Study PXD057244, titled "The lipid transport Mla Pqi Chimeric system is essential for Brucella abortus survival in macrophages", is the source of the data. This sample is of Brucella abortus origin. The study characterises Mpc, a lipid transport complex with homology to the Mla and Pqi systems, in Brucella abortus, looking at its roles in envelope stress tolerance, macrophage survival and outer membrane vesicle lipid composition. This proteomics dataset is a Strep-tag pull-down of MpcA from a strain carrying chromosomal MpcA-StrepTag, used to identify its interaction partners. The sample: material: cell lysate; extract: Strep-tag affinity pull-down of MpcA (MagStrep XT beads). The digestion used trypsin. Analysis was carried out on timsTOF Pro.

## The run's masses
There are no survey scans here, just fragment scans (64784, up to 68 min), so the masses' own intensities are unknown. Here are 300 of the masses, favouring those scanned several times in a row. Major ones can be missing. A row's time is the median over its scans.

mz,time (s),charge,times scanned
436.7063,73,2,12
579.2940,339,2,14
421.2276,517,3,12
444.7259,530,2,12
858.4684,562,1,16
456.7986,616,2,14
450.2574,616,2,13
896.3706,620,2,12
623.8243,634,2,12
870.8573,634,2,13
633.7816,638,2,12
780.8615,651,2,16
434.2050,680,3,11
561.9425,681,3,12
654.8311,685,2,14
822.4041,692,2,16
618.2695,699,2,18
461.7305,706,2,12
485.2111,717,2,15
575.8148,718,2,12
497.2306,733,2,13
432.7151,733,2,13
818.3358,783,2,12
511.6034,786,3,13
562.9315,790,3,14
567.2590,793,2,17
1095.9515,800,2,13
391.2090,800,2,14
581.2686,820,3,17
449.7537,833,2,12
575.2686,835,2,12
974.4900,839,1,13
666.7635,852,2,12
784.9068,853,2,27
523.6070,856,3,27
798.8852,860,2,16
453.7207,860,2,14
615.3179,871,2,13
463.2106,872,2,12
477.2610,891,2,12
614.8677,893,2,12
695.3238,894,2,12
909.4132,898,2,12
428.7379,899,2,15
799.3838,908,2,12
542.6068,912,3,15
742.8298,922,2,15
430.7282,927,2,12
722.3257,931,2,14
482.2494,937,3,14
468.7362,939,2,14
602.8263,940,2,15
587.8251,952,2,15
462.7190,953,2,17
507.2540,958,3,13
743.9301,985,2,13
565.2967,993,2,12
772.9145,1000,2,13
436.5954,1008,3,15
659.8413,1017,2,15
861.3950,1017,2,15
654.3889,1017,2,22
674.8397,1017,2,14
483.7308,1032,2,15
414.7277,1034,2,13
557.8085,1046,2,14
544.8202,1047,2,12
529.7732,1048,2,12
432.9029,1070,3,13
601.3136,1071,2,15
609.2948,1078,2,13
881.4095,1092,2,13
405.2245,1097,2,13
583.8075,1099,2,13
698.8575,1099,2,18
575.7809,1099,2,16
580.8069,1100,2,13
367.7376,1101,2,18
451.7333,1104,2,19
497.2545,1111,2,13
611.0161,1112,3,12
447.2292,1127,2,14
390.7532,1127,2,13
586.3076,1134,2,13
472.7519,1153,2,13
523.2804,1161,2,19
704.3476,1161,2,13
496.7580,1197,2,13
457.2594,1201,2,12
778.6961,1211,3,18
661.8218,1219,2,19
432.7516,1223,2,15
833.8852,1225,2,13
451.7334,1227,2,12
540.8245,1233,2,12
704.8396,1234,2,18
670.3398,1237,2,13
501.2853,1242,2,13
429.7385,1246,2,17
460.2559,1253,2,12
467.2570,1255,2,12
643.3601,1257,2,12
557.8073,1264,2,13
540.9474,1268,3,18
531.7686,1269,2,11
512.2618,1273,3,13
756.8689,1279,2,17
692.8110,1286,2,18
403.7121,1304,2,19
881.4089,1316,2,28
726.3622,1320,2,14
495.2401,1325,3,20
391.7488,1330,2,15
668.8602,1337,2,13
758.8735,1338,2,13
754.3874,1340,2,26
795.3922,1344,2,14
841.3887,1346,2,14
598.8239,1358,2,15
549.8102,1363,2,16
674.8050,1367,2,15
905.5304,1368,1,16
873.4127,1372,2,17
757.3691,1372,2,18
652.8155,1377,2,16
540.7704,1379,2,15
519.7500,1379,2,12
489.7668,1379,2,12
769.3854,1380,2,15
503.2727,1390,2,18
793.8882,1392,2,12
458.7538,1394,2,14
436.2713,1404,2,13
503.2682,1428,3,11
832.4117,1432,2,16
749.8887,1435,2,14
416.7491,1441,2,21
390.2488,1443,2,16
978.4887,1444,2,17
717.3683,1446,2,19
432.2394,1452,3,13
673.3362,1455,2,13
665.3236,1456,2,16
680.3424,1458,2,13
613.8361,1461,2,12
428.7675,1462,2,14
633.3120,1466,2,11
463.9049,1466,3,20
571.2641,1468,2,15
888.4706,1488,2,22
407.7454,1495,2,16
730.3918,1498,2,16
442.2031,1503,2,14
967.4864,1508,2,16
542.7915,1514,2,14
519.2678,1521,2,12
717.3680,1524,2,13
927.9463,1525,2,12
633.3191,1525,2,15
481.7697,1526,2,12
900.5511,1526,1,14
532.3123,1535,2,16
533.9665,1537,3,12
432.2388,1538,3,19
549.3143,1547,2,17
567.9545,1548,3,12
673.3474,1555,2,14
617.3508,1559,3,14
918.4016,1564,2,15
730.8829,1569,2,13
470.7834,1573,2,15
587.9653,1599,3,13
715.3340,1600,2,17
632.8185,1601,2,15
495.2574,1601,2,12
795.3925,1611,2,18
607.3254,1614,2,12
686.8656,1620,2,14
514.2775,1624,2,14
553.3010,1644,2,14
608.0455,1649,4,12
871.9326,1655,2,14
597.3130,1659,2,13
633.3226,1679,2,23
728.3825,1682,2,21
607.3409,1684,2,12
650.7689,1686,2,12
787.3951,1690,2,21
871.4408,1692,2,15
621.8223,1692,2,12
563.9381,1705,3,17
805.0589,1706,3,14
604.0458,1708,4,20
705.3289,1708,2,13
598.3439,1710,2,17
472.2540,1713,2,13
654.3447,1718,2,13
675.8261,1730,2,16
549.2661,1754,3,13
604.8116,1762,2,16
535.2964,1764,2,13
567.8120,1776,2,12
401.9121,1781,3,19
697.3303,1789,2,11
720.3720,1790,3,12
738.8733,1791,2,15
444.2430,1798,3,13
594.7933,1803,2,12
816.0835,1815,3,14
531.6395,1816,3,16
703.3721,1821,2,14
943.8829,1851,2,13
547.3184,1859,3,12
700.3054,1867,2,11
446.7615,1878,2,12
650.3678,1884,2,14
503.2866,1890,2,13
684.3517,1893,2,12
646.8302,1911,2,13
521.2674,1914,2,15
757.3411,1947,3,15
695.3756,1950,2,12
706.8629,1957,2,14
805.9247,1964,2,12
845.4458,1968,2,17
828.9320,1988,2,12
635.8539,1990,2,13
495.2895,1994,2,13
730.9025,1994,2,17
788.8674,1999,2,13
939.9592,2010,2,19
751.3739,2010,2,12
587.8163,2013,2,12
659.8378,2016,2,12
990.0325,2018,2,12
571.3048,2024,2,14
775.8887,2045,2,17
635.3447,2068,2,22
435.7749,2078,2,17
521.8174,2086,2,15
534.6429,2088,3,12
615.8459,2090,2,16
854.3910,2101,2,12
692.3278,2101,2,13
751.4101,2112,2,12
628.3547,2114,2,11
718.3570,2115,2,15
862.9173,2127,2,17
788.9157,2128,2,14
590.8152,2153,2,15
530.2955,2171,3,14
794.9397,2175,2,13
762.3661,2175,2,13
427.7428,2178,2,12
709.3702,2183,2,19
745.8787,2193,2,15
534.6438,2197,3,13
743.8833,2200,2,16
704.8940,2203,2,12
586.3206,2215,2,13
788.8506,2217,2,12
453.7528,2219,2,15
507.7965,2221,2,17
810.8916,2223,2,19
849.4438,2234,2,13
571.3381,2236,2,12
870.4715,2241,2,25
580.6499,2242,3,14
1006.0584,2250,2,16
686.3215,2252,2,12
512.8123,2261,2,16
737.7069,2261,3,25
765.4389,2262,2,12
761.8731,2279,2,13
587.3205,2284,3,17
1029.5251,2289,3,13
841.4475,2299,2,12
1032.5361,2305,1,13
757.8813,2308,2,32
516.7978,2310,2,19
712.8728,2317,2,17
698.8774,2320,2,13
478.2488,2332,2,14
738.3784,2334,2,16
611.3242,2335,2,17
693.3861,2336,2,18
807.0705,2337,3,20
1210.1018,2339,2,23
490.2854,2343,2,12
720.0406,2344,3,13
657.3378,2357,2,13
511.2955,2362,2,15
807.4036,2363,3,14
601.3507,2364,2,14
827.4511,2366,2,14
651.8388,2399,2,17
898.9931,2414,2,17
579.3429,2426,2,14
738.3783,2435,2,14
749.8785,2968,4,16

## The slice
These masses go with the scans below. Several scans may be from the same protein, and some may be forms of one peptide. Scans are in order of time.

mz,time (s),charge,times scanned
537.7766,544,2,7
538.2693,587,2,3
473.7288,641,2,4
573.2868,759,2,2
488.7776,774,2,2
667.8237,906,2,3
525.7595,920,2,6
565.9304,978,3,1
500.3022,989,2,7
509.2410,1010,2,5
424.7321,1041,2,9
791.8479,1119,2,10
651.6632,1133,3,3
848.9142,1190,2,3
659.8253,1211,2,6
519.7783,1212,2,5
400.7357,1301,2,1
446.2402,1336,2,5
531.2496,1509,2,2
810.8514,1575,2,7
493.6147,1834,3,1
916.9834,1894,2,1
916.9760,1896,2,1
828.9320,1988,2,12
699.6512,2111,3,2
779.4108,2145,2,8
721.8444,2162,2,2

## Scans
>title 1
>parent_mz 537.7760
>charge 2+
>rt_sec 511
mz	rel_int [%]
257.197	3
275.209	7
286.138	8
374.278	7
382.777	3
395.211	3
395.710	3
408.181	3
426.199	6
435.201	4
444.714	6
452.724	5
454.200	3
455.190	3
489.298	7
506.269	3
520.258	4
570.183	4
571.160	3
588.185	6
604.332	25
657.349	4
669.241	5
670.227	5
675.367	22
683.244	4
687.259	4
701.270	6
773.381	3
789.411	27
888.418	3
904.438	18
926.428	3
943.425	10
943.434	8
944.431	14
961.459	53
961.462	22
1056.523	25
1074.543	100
Peak assignments: y2-H2O 257.197 | y2 275.209 | b3 286.138 | y3 374.278 | y7 2+ 395.211 | y8 2+ 452.724 | b5-NH3 454.200 | y4 489.298 | y5 604.332 | y6-H2O 657.349 | y6 675.367 | b7 701.270 | y7 789.411 | y8 904.438 | y9-H2O 943.434 | y9-NH3 944.431 | y9 961.459 | prec 1074.543
Best hit: LGDNADDVKK (prob. 99%)

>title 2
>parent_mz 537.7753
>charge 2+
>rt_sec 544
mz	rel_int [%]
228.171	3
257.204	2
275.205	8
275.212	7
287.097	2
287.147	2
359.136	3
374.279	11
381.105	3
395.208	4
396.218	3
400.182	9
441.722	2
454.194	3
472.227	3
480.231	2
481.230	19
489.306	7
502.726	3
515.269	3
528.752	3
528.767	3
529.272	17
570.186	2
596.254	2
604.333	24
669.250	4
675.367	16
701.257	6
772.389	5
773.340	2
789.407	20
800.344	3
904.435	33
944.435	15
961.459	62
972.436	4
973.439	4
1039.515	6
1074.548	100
Same precursor as scan 1. The peaks in common include that scan's y3, y4, y5, y6, y7, y7 2+, y8 and y9.
Peak assignments: int VK 228.171 | y2 275.205 | int GDN 287.097 | y3 374.279 | y7 2+ 395.208 | b4 400.182 | b5-NH3 454.194 | y9-H2O 2+ 472.227 | y9 2+ 481.230 | y4 489.306 | prec-H2O 2+ 528.767 | y5 604.333 | y6 675.367 | y7-NH3 772.389 | y7 789.407 | b8 800.344 | y8 904.435 | y9-NH3 944.435 | y9 961.459 | prec 1074.548
Best hit: LGDNADDVKK (prob. 99%)

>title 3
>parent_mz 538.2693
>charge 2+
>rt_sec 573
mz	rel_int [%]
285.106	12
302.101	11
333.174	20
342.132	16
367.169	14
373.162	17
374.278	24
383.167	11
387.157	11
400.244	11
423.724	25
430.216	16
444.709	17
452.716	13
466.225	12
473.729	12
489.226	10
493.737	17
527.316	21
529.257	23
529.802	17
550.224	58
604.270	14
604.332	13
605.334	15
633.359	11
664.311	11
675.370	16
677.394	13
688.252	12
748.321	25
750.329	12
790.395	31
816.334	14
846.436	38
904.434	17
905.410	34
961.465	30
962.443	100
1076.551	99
Relative to scan 1, this peptide measures about 0.99 Da heavier. Shared peaks include scan 1's y3, y5 and y6. Moved by the same mass: that scan's y7 to 790.395, y9 to 962.443.
Peak assignments: int DN(deam)A 302.101 | y3 374.278 | prec-H2O 2+ 529.257 | y5 604.332 | y6 675.370 | y7 790.395 | y9 962.443
Best hit: LGDN(deam)ADDVKK (prob. 98%)

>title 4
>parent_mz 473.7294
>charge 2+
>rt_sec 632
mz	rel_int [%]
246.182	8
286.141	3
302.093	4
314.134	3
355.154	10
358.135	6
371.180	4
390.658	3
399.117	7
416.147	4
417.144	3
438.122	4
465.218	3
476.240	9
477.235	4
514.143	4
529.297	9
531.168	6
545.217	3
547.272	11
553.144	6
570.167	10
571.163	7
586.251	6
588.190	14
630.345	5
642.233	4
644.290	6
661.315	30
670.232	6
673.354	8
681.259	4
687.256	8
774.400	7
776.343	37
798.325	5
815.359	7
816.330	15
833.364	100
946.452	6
Compared with scan 2, the neutral mass is about 128.09 Da lighter. Moved by the same mass: scan 2's y3 to 246.182 (y2 here), y5 to 476.240 (y4 here), y6 to 547.272 (y5 here), y7 to 661.315 (y6 here), y8 to 776.343 (y7 here).
Peak assignments: y2 246.182 | b3 286.141 | int GDNA 358.135 | prec-NH3 2+ 465.218 | y4 476.240 | y5 547.272 | b6 586.251 | y6-NH3 644.290 | y6 661.315 | y7 776.343 | y8-H2O 815.359 | y8-NH3 816.330 | y8 833.364 | prec 946.452
Best hit: LGDNADDVK (prob. 99%)

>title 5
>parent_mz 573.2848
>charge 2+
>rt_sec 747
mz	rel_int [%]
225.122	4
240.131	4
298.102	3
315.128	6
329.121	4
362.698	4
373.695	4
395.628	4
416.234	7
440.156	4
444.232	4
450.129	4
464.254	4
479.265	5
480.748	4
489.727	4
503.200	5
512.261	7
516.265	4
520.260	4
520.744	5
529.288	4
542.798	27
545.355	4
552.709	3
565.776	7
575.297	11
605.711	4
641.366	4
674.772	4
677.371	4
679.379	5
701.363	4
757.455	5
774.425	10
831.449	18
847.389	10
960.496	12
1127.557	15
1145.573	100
Peak assignments: b3-NH3 298.102 | b3 315.128 | y7 2+ 416.234 | y8 2+ 480.748 | y9 2+ 516.265 | y5 677.371 | y6 774.425 | y7 831.449 | y8 960.496 | prec 1145.573
Best hit: NAEGPSWTRK (prob. 90%)

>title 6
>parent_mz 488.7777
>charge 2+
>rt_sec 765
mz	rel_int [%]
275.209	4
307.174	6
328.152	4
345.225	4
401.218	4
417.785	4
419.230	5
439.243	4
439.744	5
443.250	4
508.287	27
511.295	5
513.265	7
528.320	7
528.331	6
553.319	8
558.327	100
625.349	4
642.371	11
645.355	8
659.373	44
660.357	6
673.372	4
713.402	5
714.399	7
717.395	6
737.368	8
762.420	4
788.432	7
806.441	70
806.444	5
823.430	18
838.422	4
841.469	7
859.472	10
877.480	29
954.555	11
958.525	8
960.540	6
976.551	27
Peak assignments: y2 275.209 | int TPE 328.152 | b4-H2O 401.218 | b4 419.230 | y8 2+ 439.243 | y5 558.327 | y6 659.373 | y7-H2O 788.432 | y7 806.441 | y8-H2O 859.472 | y8 877.480 | prec 976.551
Best hit: VAFTPEGKK (prob. 99%)
Another precursor seems to contribute: NKVPALQANPQKR, charge 3, m/z 488.62; its peaks: y4 528.331 | y5 642.371 | y7 841.469 | y8 954.555

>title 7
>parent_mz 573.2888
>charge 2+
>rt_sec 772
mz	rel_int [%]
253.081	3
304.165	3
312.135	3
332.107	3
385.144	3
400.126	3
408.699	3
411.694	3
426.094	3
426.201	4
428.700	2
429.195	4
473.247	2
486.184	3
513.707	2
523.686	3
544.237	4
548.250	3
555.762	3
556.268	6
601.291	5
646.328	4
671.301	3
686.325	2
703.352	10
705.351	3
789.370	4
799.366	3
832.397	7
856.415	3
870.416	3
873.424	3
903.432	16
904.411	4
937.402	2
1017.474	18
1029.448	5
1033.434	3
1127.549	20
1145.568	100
Peak assignments: b4-NH3 426.201 | y5 646.328 | y6-NH3 686.325 | y6 703.352 | y7 832.397 | b8 870.416 | y8 903.432 | y9 1017.474 | prec 1145.568
Best hit: KNAEGPSWTR (prob. 99%)

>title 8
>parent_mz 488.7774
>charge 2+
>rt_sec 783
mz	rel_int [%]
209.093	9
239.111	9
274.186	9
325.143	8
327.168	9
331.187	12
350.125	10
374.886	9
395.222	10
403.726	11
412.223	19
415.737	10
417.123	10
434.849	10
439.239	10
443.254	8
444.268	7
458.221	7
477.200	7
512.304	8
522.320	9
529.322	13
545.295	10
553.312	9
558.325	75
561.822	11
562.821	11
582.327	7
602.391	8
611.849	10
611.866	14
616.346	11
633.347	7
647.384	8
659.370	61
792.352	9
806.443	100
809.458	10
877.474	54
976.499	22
Same precursor as scan 6 and at about the same time. Recurring here: that scan's y5, y6, y7, y8 and y8 2+.
Peak assignments: y7 2+ 403.726 | y8 2+ 439.239 | y4-H2O 443.254 | y5 558.325 | y6 659.370 | y7 806.443 | y8 877.474
Best hit: VAFTPEGKK (prob. 99%)

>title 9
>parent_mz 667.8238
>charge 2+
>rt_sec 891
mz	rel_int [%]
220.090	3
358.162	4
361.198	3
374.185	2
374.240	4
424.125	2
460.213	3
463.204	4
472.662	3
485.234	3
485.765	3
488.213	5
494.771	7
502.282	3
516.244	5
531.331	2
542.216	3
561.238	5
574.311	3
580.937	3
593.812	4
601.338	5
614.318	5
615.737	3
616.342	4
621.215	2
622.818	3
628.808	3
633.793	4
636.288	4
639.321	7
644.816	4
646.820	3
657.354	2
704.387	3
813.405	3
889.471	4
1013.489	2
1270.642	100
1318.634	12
Peak assignments: a4 460.213 | b4 488.213 | b9 2+ 516.244 | y5 601.338 | b9-H2O 1013.489
Best hit: TRDDM(ox)VPLSER (prob. 90%)

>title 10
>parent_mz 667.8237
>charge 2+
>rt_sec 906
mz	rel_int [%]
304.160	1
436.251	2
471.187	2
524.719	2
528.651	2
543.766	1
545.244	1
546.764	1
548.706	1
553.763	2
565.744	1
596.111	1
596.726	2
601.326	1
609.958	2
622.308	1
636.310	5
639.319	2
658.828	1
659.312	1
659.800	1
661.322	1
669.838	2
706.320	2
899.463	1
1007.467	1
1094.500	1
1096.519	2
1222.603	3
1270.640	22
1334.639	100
Peak assignments: y2 304.160 | b4-NH3 471.187 | y5 601.326 | prec-H2O 2+ 658.828 | prec-NH3 2+ 659.312 | prec 1334.639
Best hit: TRDDM(ox)VPLSER (prob. 60%)

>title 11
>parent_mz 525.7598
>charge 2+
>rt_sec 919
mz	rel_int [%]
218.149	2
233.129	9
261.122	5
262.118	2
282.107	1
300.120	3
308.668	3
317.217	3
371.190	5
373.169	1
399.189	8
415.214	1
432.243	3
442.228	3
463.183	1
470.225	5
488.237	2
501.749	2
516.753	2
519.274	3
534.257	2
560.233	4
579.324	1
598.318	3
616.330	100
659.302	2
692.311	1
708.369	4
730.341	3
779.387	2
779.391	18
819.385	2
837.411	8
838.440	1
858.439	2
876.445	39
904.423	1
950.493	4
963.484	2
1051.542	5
Peak assignments: y2 218.149 | int PY-CO 233.129 | int PY 261.122 | int PSD-H2O 282.107 | int PSD 300.120 | y6 2+ 308.668 | y3 317.217 | int SDVA 373.169 | int PSDV 399.189 | y4-NH3 415.214 | y4 432.243 | int YPSD 463.183 | int PSDVA 470.225 | prec-H2O 2+ 516.753 | y5 519.274 | int PYPSD 560.233 | y6-H2O 598.318 | y6 616.330 | int PYPSDV 659.302 | y7 779.391 | y8-H2O 858.439 | y8 876.445 | y9 963.484
Best hit: SSPYPSDVAK (prob. 99%)
Another precursor seems to contribute: TLEEFREK, charge 2, m/z 526.27; its peaks: y4 579.324 | y5 708.369 | y6 837.411 | y7 950.493

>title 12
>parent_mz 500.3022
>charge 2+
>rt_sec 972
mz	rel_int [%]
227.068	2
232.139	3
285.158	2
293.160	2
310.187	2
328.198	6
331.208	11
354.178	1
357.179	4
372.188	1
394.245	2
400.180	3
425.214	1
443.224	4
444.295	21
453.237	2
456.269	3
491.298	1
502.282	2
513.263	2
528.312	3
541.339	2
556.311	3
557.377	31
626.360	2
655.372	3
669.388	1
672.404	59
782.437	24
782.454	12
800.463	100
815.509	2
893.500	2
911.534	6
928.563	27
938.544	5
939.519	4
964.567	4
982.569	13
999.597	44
Peak assignments: y2 232.139 | b3-H2O 310.187 | b3 328.198 | y3 331.208 | int QDL 357.179 | int KQD 372.188 | b4-H2O 425.214 | b4 443.224 | y4 444.295 | y8-NH3 2+ 456.269 | prec-H2O 2+ 491.298 | a5 528.312 | b5 556.311 | y5 557.377 | y6-NH3 655.372 | b6 669.388 | y6 672.404 | y7-H2O 782.454 | y7 800.463 | y8-NH3 911.534 | y8 928.563 | prec 999.597
Best hit: AKQDLLVGR (prob. 99%)

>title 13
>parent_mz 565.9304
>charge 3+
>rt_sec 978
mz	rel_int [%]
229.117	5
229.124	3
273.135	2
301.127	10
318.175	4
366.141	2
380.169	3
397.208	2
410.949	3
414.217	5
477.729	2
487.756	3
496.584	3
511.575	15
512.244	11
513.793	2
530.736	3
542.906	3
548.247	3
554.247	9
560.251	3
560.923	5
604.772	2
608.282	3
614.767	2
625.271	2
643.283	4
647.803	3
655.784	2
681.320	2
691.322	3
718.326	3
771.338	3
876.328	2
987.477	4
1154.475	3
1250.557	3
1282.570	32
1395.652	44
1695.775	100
Peak assignments: a2 273.135 | b2 301.127 | y3 318.175 | b3 414.217 | y14 3+ 511.575 | int DREF 548.247 | prec-NH3 3+ 560.251 | y11-NH3 2+ 604.772 | b13 2+ 718.326 | b9 987.477 | y12 1282.570 | y13 1395.652 | prec 1695.775
Best hit: YHLGASSDREFDGNK (prob. 90%)

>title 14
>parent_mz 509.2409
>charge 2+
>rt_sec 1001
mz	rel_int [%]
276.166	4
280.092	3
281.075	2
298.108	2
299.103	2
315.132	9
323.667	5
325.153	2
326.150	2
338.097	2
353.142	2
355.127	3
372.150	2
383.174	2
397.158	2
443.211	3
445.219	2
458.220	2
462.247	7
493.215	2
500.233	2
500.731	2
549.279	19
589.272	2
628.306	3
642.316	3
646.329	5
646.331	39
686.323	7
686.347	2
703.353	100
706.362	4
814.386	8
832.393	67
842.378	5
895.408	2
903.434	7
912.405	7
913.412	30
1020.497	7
Compared with scan 5, this peptide measures about 128.09 Da lighter. Recurring here: that scan's b3. Shifted by that mass: that scan's y5 to 549.279 (y4 here), y6 to 646.331 (y5 here), y7 to 703.353 (y6 here), y8 to 832.393 (y7 here).
Peak assignments: y2 276.166 | b3-NH3 298.108 | b3 315.132 | y5 2+ 323.667 | b4-NH3 355.127 | b4 372.150 | y8-H2O 2+ 443.211 | y3-NH3 445.219 | y3 462.247 | prec-H2O 2+ 500.233 | prec-NH3 2+ 500.731 | y4 549.279 | y5 646.331 | y6-NH3 686.323 | y6 703.353 | y7-H2O 814.386 | y7 832.393 | y8 903.434
Best hit: NAEGPSWTR (prob. 99%)

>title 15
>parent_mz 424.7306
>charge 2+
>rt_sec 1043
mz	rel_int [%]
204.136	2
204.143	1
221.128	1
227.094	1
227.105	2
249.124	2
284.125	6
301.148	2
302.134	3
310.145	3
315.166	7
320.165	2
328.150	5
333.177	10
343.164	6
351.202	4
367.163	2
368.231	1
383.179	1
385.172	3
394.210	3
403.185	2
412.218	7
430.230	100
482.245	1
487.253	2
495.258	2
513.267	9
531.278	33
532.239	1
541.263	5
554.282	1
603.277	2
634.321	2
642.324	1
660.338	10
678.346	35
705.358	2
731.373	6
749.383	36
Against scan 8, the neutral mass is about 128.09 Da lighter. Shifted by that mass: scan 8's y5 to 430.230 (y4 here), y6 to 531.278 (y5 here), y7 to 678.346 (y6 here), y8 to 749.383 (y7 here).
Peak assignments: y2 204.136 | int FT-CO 221.128 | int PE 227.105 | int FT 249.124 | int PEG 284.125 | y3-H2O 315.166 | int TPE 328.150 | y3 333.177 | int TPEG 385.172 | y4-H2O 412.218 | y4 430.230 | y5-H2O 513.267 | y5 531.278 | y6-H2O 660.338 | y6 678.346 | y7-H2O 731.373 | y7 749.383
Best hit: VAFTPEGK (prob. 99%)

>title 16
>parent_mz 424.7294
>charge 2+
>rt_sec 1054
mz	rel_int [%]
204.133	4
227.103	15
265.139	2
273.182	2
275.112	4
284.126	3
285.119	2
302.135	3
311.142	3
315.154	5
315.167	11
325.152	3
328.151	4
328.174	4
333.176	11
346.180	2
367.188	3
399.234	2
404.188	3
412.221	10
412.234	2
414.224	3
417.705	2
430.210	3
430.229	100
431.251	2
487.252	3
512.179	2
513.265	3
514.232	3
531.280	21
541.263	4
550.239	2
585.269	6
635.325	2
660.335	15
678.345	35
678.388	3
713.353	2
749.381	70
Same precursor as scan 15 and at about the same time. Recurring here: scan 15's y2, y3, y4, y5, y6 and y7.
Peak assignments: y2 204.133 | int PE 227.103 | int PEG 284.126 | y3-H2O 315.167 | int TPE 328.151 | y3 333.176 | y4-H2O 412.221 | y4 430.229 | y5-H2O 513.265 | y5 531.280 | y6-H2O 660.335 | y6 678.345 | y7 749.381
Best hit: VAFTPEGK (prob. 99%)

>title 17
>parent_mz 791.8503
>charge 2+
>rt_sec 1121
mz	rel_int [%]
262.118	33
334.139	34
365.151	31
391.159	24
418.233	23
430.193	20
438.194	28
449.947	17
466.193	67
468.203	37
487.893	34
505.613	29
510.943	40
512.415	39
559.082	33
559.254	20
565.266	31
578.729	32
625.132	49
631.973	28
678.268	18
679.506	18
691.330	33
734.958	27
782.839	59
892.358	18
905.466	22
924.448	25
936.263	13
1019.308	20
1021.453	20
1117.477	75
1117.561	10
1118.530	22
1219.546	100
Peak assignments: b4 365.151 | y4 418.233 | b5 466.193 | y11 2+ 559.254 | b7 678.268 | y7 691.330 | prec-H2O 2+ 782.839 | b9 892.358
Best hit: GGSYTPDDVEGSGDVK (prob. 90%)

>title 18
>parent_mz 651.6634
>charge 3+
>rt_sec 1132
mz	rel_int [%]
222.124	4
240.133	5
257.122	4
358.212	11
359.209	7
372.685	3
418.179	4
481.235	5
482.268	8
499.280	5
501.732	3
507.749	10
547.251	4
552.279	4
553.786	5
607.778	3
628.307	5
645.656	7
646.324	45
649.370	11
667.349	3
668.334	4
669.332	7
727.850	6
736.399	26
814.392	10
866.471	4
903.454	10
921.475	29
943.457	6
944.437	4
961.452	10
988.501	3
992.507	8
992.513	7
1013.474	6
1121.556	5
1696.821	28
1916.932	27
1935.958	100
Peak assignments: b2-NH3 240.133 | int AGQ 257.122 | y3 358.212 | b8 2+ 481.235 | b4-NH3 482.268 | b4 499.280 | b9-H2O 2+ 507.749 | y10-H2O 2+ 552.279 | prec-H2O 3+ 645.656 | y5 649.370 | b6-H2O 667.349 | b6-NH3 668.334 | y13 2+ 727.850 | y6 736.399 | y8-H2O 903.454 | y8 921.475 | b8-H2O 943.457 | b8-NH3 944.437 | b8 961.452 | y9 992.513 | y10 1121.556 | y15 1696.821
Best hit: QKLEGEFEAGQSYKPNK (prob. 99%)

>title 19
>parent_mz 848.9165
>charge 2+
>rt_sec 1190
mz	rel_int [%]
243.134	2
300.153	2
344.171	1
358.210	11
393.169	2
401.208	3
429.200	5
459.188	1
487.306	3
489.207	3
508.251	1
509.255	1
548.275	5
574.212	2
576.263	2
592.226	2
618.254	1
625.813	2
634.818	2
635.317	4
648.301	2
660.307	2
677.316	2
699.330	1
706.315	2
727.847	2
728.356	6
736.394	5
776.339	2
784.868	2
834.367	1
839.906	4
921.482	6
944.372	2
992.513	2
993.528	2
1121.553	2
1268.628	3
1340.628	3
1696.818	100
Relative to scan 18, this peptide measures about 256.15 Da lighter. The peaks in common include scan 18's y3, y6, y8, y9, y10 and y13 2+. Moved by the same mass: that scan's b4 to 243.134 (b2 here).
Peak assignments: b2 243.134 | b3 300.153 | y3 358.210 | b4 429.200 | b5 576.263 | y11-H2O 2+ 625.813 | y11 2+ 634.818 | y12 2+ 699.330 | y13 2+ 727.847 | y6 736.394 | b7 776.339 | prec-H2O 2+ 839.906 | y8 921.482 | y9 992.513 | y10 1121.553 | y11 1268.628 | prec 1696.818
Best hit: LEGEFEAGQSYKPNK (prob. 99%)

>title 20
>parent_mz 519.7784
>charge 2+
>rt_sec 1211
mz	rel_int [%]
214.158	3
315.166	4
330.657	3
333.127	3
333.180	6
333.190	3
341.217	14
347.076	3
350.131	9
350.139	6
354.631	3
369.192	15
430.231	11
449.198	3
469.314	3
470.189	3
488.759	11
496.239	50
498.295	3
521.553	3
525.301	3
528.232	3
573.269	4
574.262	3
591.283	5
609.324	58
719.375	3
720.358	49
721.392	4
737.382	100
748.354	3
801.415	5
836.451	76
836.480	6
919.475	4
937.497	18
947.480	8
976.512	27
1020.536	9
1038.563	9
Peak assignments: y3-H2O 315.166 | y3 333.180 | int VQL 341.217 | y6 2+ 369.192 | b4 430.231 | y4 496.239 | b5-H2O 525.301 | y5 609.324 | y6-H2O 719.375 | y6-NH3 720.358 | y6 737.382 | y7 836.451 | y8 937.497
Best hit: TTVQLYGEK (prob. 99%)

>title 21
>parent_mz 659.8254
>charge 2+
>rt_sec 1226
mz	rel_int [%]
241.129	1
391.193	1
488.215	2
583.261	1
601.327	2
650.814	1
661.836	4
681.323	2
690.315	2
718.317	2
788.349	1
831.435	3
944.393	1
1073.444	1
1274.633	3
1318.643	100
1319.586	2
Peak assignments: b2-NH3 241.129 | y3 391.193 | b4 488.215 | y5 601.327 | prec-H2O 2+ 650.814 | b6 718.317 | y7 831.435 | prec 1318.643
Best hit: TRDDMVPLSER (prob. 90%)

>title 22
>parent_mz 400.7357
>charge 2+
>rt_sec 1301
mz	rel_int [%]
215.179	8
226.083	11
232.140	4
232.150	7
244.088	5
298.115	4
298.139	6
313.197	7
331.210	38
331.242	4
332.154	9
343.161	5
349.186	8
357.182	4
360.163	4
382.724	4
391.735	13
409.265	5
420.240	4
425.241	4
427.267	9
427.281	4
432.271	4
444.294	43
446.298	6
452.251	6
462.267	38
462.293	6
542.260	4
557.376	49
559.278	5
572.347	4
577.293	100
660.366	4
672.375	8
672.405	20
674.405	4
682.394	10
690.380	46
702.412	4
Relative to scan 12, this peptide measures about 199.13 Da lighter. Recurring here: that scan's y2, y3, y4, y5 and y6. Moved by the same mass: that scan's b5 to 357.182 (b3 here).
Peak assignments: b2-H2O 226.083 | y2 232.140 | y3-H2O 313.197 | y3 331.210 | b3 357.182 | prec-H2O 2+ 391.735 | y4-NH3 427.267 | y4 444.294 | b4-H2O 452.251 | y5 557.376 | y6 672.405
Best hit: QDLLVGR (prob. 99%)

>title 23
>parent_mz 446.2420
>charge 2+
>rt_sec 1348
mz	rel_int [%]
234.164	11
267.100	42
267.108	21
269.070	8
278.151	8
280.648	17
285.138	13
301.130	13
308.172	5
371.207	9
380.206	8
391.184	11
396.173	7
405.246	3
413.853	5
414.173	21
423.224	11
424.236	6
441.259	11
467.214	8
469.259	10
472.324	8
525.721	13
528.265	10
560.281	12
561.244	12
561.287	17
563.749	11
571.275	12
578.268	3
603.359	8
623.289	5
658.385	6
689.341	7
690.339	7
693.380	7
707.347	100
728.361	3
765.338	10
Peak assignments: y4 2+ 280.648 | int FHE 414.173 | y3 423.224 | a4 441.259 | b4 469.259 | y4 560.281 | int FHEF 561.244 | y5-H2O 689.341 | y5 707.347
Best hit: AIFHEFK (prob. 90%)

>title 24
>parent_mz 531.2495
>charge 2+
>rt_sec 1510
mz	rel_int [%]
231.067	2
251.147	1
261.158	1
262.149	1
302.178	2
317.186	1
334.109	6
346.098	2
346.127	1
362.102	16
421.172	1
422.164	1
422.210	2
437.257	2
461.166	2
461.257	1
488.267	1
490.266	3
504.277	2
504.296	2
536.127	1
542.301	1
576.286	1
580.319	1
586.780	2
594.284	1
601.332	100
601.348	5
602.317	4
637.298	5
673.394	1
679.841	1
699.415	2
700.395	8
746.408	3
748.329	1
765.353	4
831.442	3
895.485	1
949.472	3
Compared with scan 21, the neutral mass is about 257.15 Da lighter. Shared peaks include scan 21's y5 and y7. Moved by the same mass: that scan's b6 to 461.166 (b4 here).
Peak assignments: a3 334.109 | b3 362.102 | b4 461.166 | y4 504.277 | y5 601.332 | y6 700.395 | y7 831.442
Best hit: DDMVPLSER (prob. 99%)

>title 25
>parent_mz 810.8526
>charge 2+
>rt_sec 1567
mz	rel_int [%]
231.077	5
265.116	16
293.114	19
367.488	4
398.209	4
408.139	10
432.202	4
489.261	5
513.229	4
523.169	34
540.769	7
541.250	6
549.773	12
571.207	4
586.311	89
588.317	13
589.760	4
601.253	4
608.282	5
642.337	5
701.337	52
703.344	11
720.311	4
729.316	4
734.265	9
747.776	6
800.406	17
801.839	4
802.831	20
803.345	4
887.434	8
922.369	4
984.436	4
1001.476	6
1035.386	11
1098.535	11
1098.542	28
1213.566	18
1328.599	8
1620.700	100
Peak assignments: a2 265.116 | b2 293.114 | b3 408.139 | y3 489.261 | int PNSVD 513.229 | b4 523.169 | y9-H2O 2+ 540.769 | y9-NH3 2+ 541.250 | y9 2+ 549.773 | y4 586.311 | y5 701.337 | y12-H2O 2+ 720.311 | y12 2+ 729.316 | b6 734.265 | y6 800.406 | prec-H2O 2+ 801.839 | y7 887.434 | y8-NH3 984.436 | y8 1001.476 | b9 1035.386 | y9 1098.535 | y10 1213.566 | y11 1328.599 | prec 1620.700
Best hit: YEDDPNSVDPQWR (prob. 99%)

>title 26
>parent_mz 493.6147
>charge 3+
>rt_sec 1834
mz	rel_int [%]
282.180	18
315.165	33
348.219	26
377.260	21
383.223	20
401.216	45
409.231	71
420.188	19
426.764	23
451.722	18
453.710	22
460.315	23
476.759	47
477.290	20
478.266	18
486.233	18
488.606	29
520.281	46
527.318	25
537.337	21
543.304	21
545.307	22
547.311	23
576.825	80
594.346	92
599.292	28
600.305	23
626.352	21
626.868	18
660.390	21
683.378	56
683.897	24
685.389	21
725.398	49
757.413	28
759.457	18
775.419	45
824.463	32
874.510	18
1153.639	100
Peak assignments: int SQV 315.165 | y3 409.231 | y8 2+ 476.759 | y9 2+ 520.281 | b5 527.318 | y10 2+ 576.825 | y5 594.346 | y11 2+ 626.352 | y12 2+ 683.378 | y6 725.398 | y7 824.463
Best hit: LNVLSQVMGKPHR (prob. 99%)

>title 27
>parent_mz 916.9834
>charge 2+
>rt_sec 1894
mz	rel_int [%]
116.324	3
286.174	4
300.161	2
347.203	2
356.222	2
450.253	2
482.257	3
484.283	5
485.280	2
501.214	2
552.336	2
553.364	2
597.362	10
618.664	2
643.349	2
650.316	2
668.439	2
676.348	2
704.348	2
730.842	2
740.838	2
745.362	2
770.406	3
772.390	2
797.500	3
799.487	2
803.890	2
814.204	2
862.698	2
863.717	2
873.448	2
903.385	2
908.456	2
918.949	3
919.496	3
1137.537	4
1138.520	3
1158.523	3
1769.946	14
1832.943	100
Peak assignments: y3 450.253 | b5 484.283 | b6 597.362 | b14 2+ 770.406 | y14 2+ 803.890 | prec-NH3 2+ 908.456 | y9 1137.537 | prec 1832.943
Best hit: LIAEGLVTQDDIDRM(ox)K (prob. 90%)

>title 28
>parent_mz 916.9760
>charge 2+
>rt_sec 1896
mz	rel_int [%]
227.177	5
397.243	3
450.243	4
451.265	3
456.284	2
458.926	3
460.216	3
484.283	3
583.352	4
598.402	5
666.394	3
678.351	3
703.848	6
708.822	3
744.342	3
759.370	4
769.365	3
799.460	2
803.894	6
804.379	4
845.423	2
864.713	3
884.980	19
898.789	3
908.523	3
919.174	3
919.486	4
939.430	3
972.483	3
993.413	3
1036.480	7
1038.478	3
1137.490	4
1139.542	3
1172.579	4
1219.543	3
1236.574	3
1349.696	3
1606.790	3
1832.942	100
The same precursor as scan 27 and at about the same time. The peaks in common include scan 27's b5, y3 and y14 2+.
Peak assignments: b2 227.177 | y3 450.243 | a5 456.284 | b5 484.283 | y5 678.351 | y12 2+ 703.848 | y13-H2O 2+ 759.370 | y14 2+ 803.894 | prec-CH4SO 2+ 884.980 | b9-NH3 908.523 | y8-CH4SO 972.483 | y8 1036.480 | y10-NH3 1219.543 | y10 1236.574 | y11 1349.696 | y14 1606.790 | prec 1832.942
Best hit: LIAEGLVTQDDIDRM(ox)K (prob. 90%)

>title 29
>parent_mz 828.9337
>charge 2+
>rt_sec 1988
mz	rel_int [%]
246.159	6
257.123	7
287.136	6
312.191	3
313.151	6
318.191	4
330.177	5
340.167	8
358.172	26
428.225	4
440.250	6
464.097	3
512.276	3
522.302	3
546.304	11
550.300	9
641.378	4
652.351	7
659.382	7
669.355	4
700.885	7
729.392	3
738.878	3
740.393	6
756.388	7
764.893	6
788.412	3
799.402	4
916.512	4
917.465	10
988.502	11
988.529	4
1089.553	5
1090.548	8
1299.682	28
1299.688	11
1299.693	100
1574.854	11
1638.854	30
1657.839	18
Peak assignments: y2 246.159 | b4 257.123 | int TPL 312.191 | a5 330.177 | b5-H2O 340.167 | b5 358.172 | y4-NH3 428.225 | y5 546.304 | b7-H2O 550.300 | y6-H2O 641.378 | y6 659.382 | b8 669.355 | y14 2+ 729.392 | b9 740.393 | y15-NH3 2+ 756.388 | y15 2+ 764.893 | y7 788.412 | y8 917.465 | y9 988.502 | y10 1089.553 | y12 1299.688
Best hit: GAAGTPLTAEEITQAAR (prob. 99%)

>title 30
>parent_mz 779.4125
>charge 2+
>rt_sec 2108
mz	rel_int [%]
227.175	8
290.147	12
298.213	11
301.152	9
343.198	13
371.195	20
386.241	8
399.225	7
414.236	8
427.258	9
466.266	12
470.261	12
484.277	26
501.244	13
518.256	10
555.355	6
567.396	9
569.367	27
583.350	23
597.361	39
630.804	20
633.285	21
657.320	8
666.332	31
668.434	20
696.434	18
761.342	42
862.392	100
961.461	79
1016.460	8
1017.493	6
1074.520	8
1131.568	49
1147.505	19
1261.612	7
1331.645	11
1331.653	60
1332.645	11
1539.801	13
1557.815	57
Relative to scan 28, this peptide measures about 275.13 Da lighter. The peaks in common include that scan's b2 and b5. Moved by the same mass, divided by the ion's charge: scan 28's y8 to 761.342 (y6 here), y10 to 961.461 (y8 here), y14 to 1331.645 (y12 here), y14 2+ to 666.332 (y12 2+ here).
Peak assignments: b2 227.175 | y2 290.147 | b3 298.213 | int IAEG 371.195 | int EGLV 399.225 | b4 427.258 | b5-H2O 466.266 | b5 484.277 | y4 518.256 | a6 569.367 | b6 597.361 | y11 2+ 630.804 | y5 633.285 | y12-H2O 2+ 657.320 | y12 2+ 666.332 | a7 668.434 | b7 696.434 | y6 761.342 | y7 862.392 | y8 961.461 | y10 1131.568 | y12 1331.645 | y12 13C 1332.645 | prec 1557.815
Best hit: LIAEGLVTQDDIDR (prob. 99%)

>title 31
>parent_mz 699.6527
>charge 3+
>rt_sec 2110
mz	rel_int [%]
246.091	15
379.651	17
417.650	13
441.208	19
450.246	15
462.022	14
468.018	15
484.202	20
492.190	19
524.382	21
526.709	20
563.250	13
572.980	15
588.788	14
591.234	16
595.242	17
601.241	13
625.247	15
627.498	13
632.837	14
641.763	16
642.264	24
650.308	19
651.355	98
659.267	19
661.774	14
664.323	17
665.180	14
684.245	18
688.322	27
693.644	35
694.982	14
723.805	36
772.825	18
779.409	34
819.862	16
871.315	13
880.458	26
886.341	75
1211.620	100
Peak assignments: y3 441.208 | b9 2+ 492.190 | b10-H2O 2+ 526.709 | b6-NH3 625.247 | b6 642.264 | y5 651.355 | prec-H2O 3+ 693.644 | b13 2+ 723.805 | y6 779.409 | b15-H2O 2+ 819.862 | y7 880.458 | b8 886.341 | y10 1211.620
Best hit: FGHNEGDEPSFTQPLMYK (prob. 90%)

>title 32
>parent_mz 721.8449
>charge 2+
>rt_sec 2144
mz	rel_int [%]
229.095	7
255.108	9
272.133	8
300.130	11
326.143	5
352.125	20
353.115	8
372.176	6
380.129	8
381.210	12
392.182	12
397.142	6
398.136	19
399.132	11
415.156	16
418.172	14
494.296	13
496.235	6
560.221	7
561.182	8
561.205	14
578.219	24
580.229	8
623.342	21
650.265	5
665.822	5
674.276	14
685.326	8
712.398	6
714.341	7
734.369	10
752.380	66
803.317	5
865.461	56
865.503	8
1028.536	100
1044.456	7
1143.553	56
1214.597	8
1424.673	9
Peak assignments: b3 229.095 | a4 272.133 | b4 300.130 | int IEE 372.176 | y3 381.210 | int DYI 392.182 | b5-H2O 397.142 | b5-NH3 398.136 | b5 415.156 | y4 494.296 | b6 578.219 | y5 623.342 | b7-NH3 674.276 | y6-H2O 734.369 | y6 752.380 | b8-NH3 803.317 | y7 865.461 | y8 1028.536 | b10-H2O 1044.456 | y9 1143.553 | y10 1214.597
Best hit: GGNADYIEELYAK (prob. 99%)

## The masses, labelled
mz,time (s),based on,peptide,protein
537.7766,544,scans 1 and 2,LGDNADDVKK,sucA
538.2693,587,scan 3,LGDN(deam)ADDVKK,sucA
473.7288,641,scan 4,LGDNADDVK,sucA
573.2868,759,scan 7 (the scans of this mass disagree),KNAEGPSWTR,sucA
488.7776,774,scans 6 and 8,VAFTPEGKK,sucA
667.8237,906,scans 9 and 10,TRDDM(ox)VPLSER,sucA
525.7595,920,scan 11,SSPYPSDVAK,sucA
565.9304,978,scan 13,YHLGASSDREFDGNK,sucA
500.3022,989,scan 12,AKQDLLVGR,sucA
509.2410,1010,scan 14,NAEGPSWTR,sucA
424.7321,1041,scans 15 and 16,VAFTPEGK,sucA
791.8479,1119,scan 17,GGSYTPDDVEGSGDVK,sucA
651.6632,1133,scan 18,QKLEGEFEAGQSYKPNK,sucA
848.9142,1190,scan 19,LEGEFEAGQSYKPNK,sucA
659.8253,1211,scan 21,TRDDMVPLSER,sucA
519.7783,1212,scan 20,TTVQLYGEK,sucA
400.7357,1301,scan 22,QDLLVGR,sucA
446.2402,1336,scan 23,AIFHEFK,sucA
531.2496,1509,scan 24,DDMVPLSER,sucA
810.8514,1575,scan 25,YEDDPNSVDPQWR,sucA
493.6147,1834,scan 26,LNVLSQVMGKPHR,sucA
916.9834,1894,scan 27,LIAEGLVTQDDIDRM(ox)K,sucA
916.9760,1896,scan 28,LIAEGLVTQDDIDRM(ox)K,sucA
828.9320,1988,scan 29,GAAGTPLTAEEITQAAR,sucA
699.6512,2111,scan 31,FGHNEGDEPSFTQPLMYK,sucA
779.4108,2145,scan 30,LIAEGLVTQDDIDR,sucA
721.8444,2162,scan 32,GGNADYIEELYAK,sucA

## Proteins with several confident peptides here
- Scans 1, 2, 3, 4, 5, 6, 7, 8, 9, 11, 12, 13, 14, 15, 16, 17, 18, 19, 20, 21, 22, 23, 24, 25, 26, 27, 28, 29, 30, 31 and 32: 25 peptides of 2-oxoglutarate dehydrogenase E1 component (sucA, Q57AX5). These scans cover residues 23-48, 54-73, 113-129, 237-245, 308-358, 383-402, 459-468, 513-530, 537-561 and 566-582 of its 1004 residues. Scan 10 may belong here too.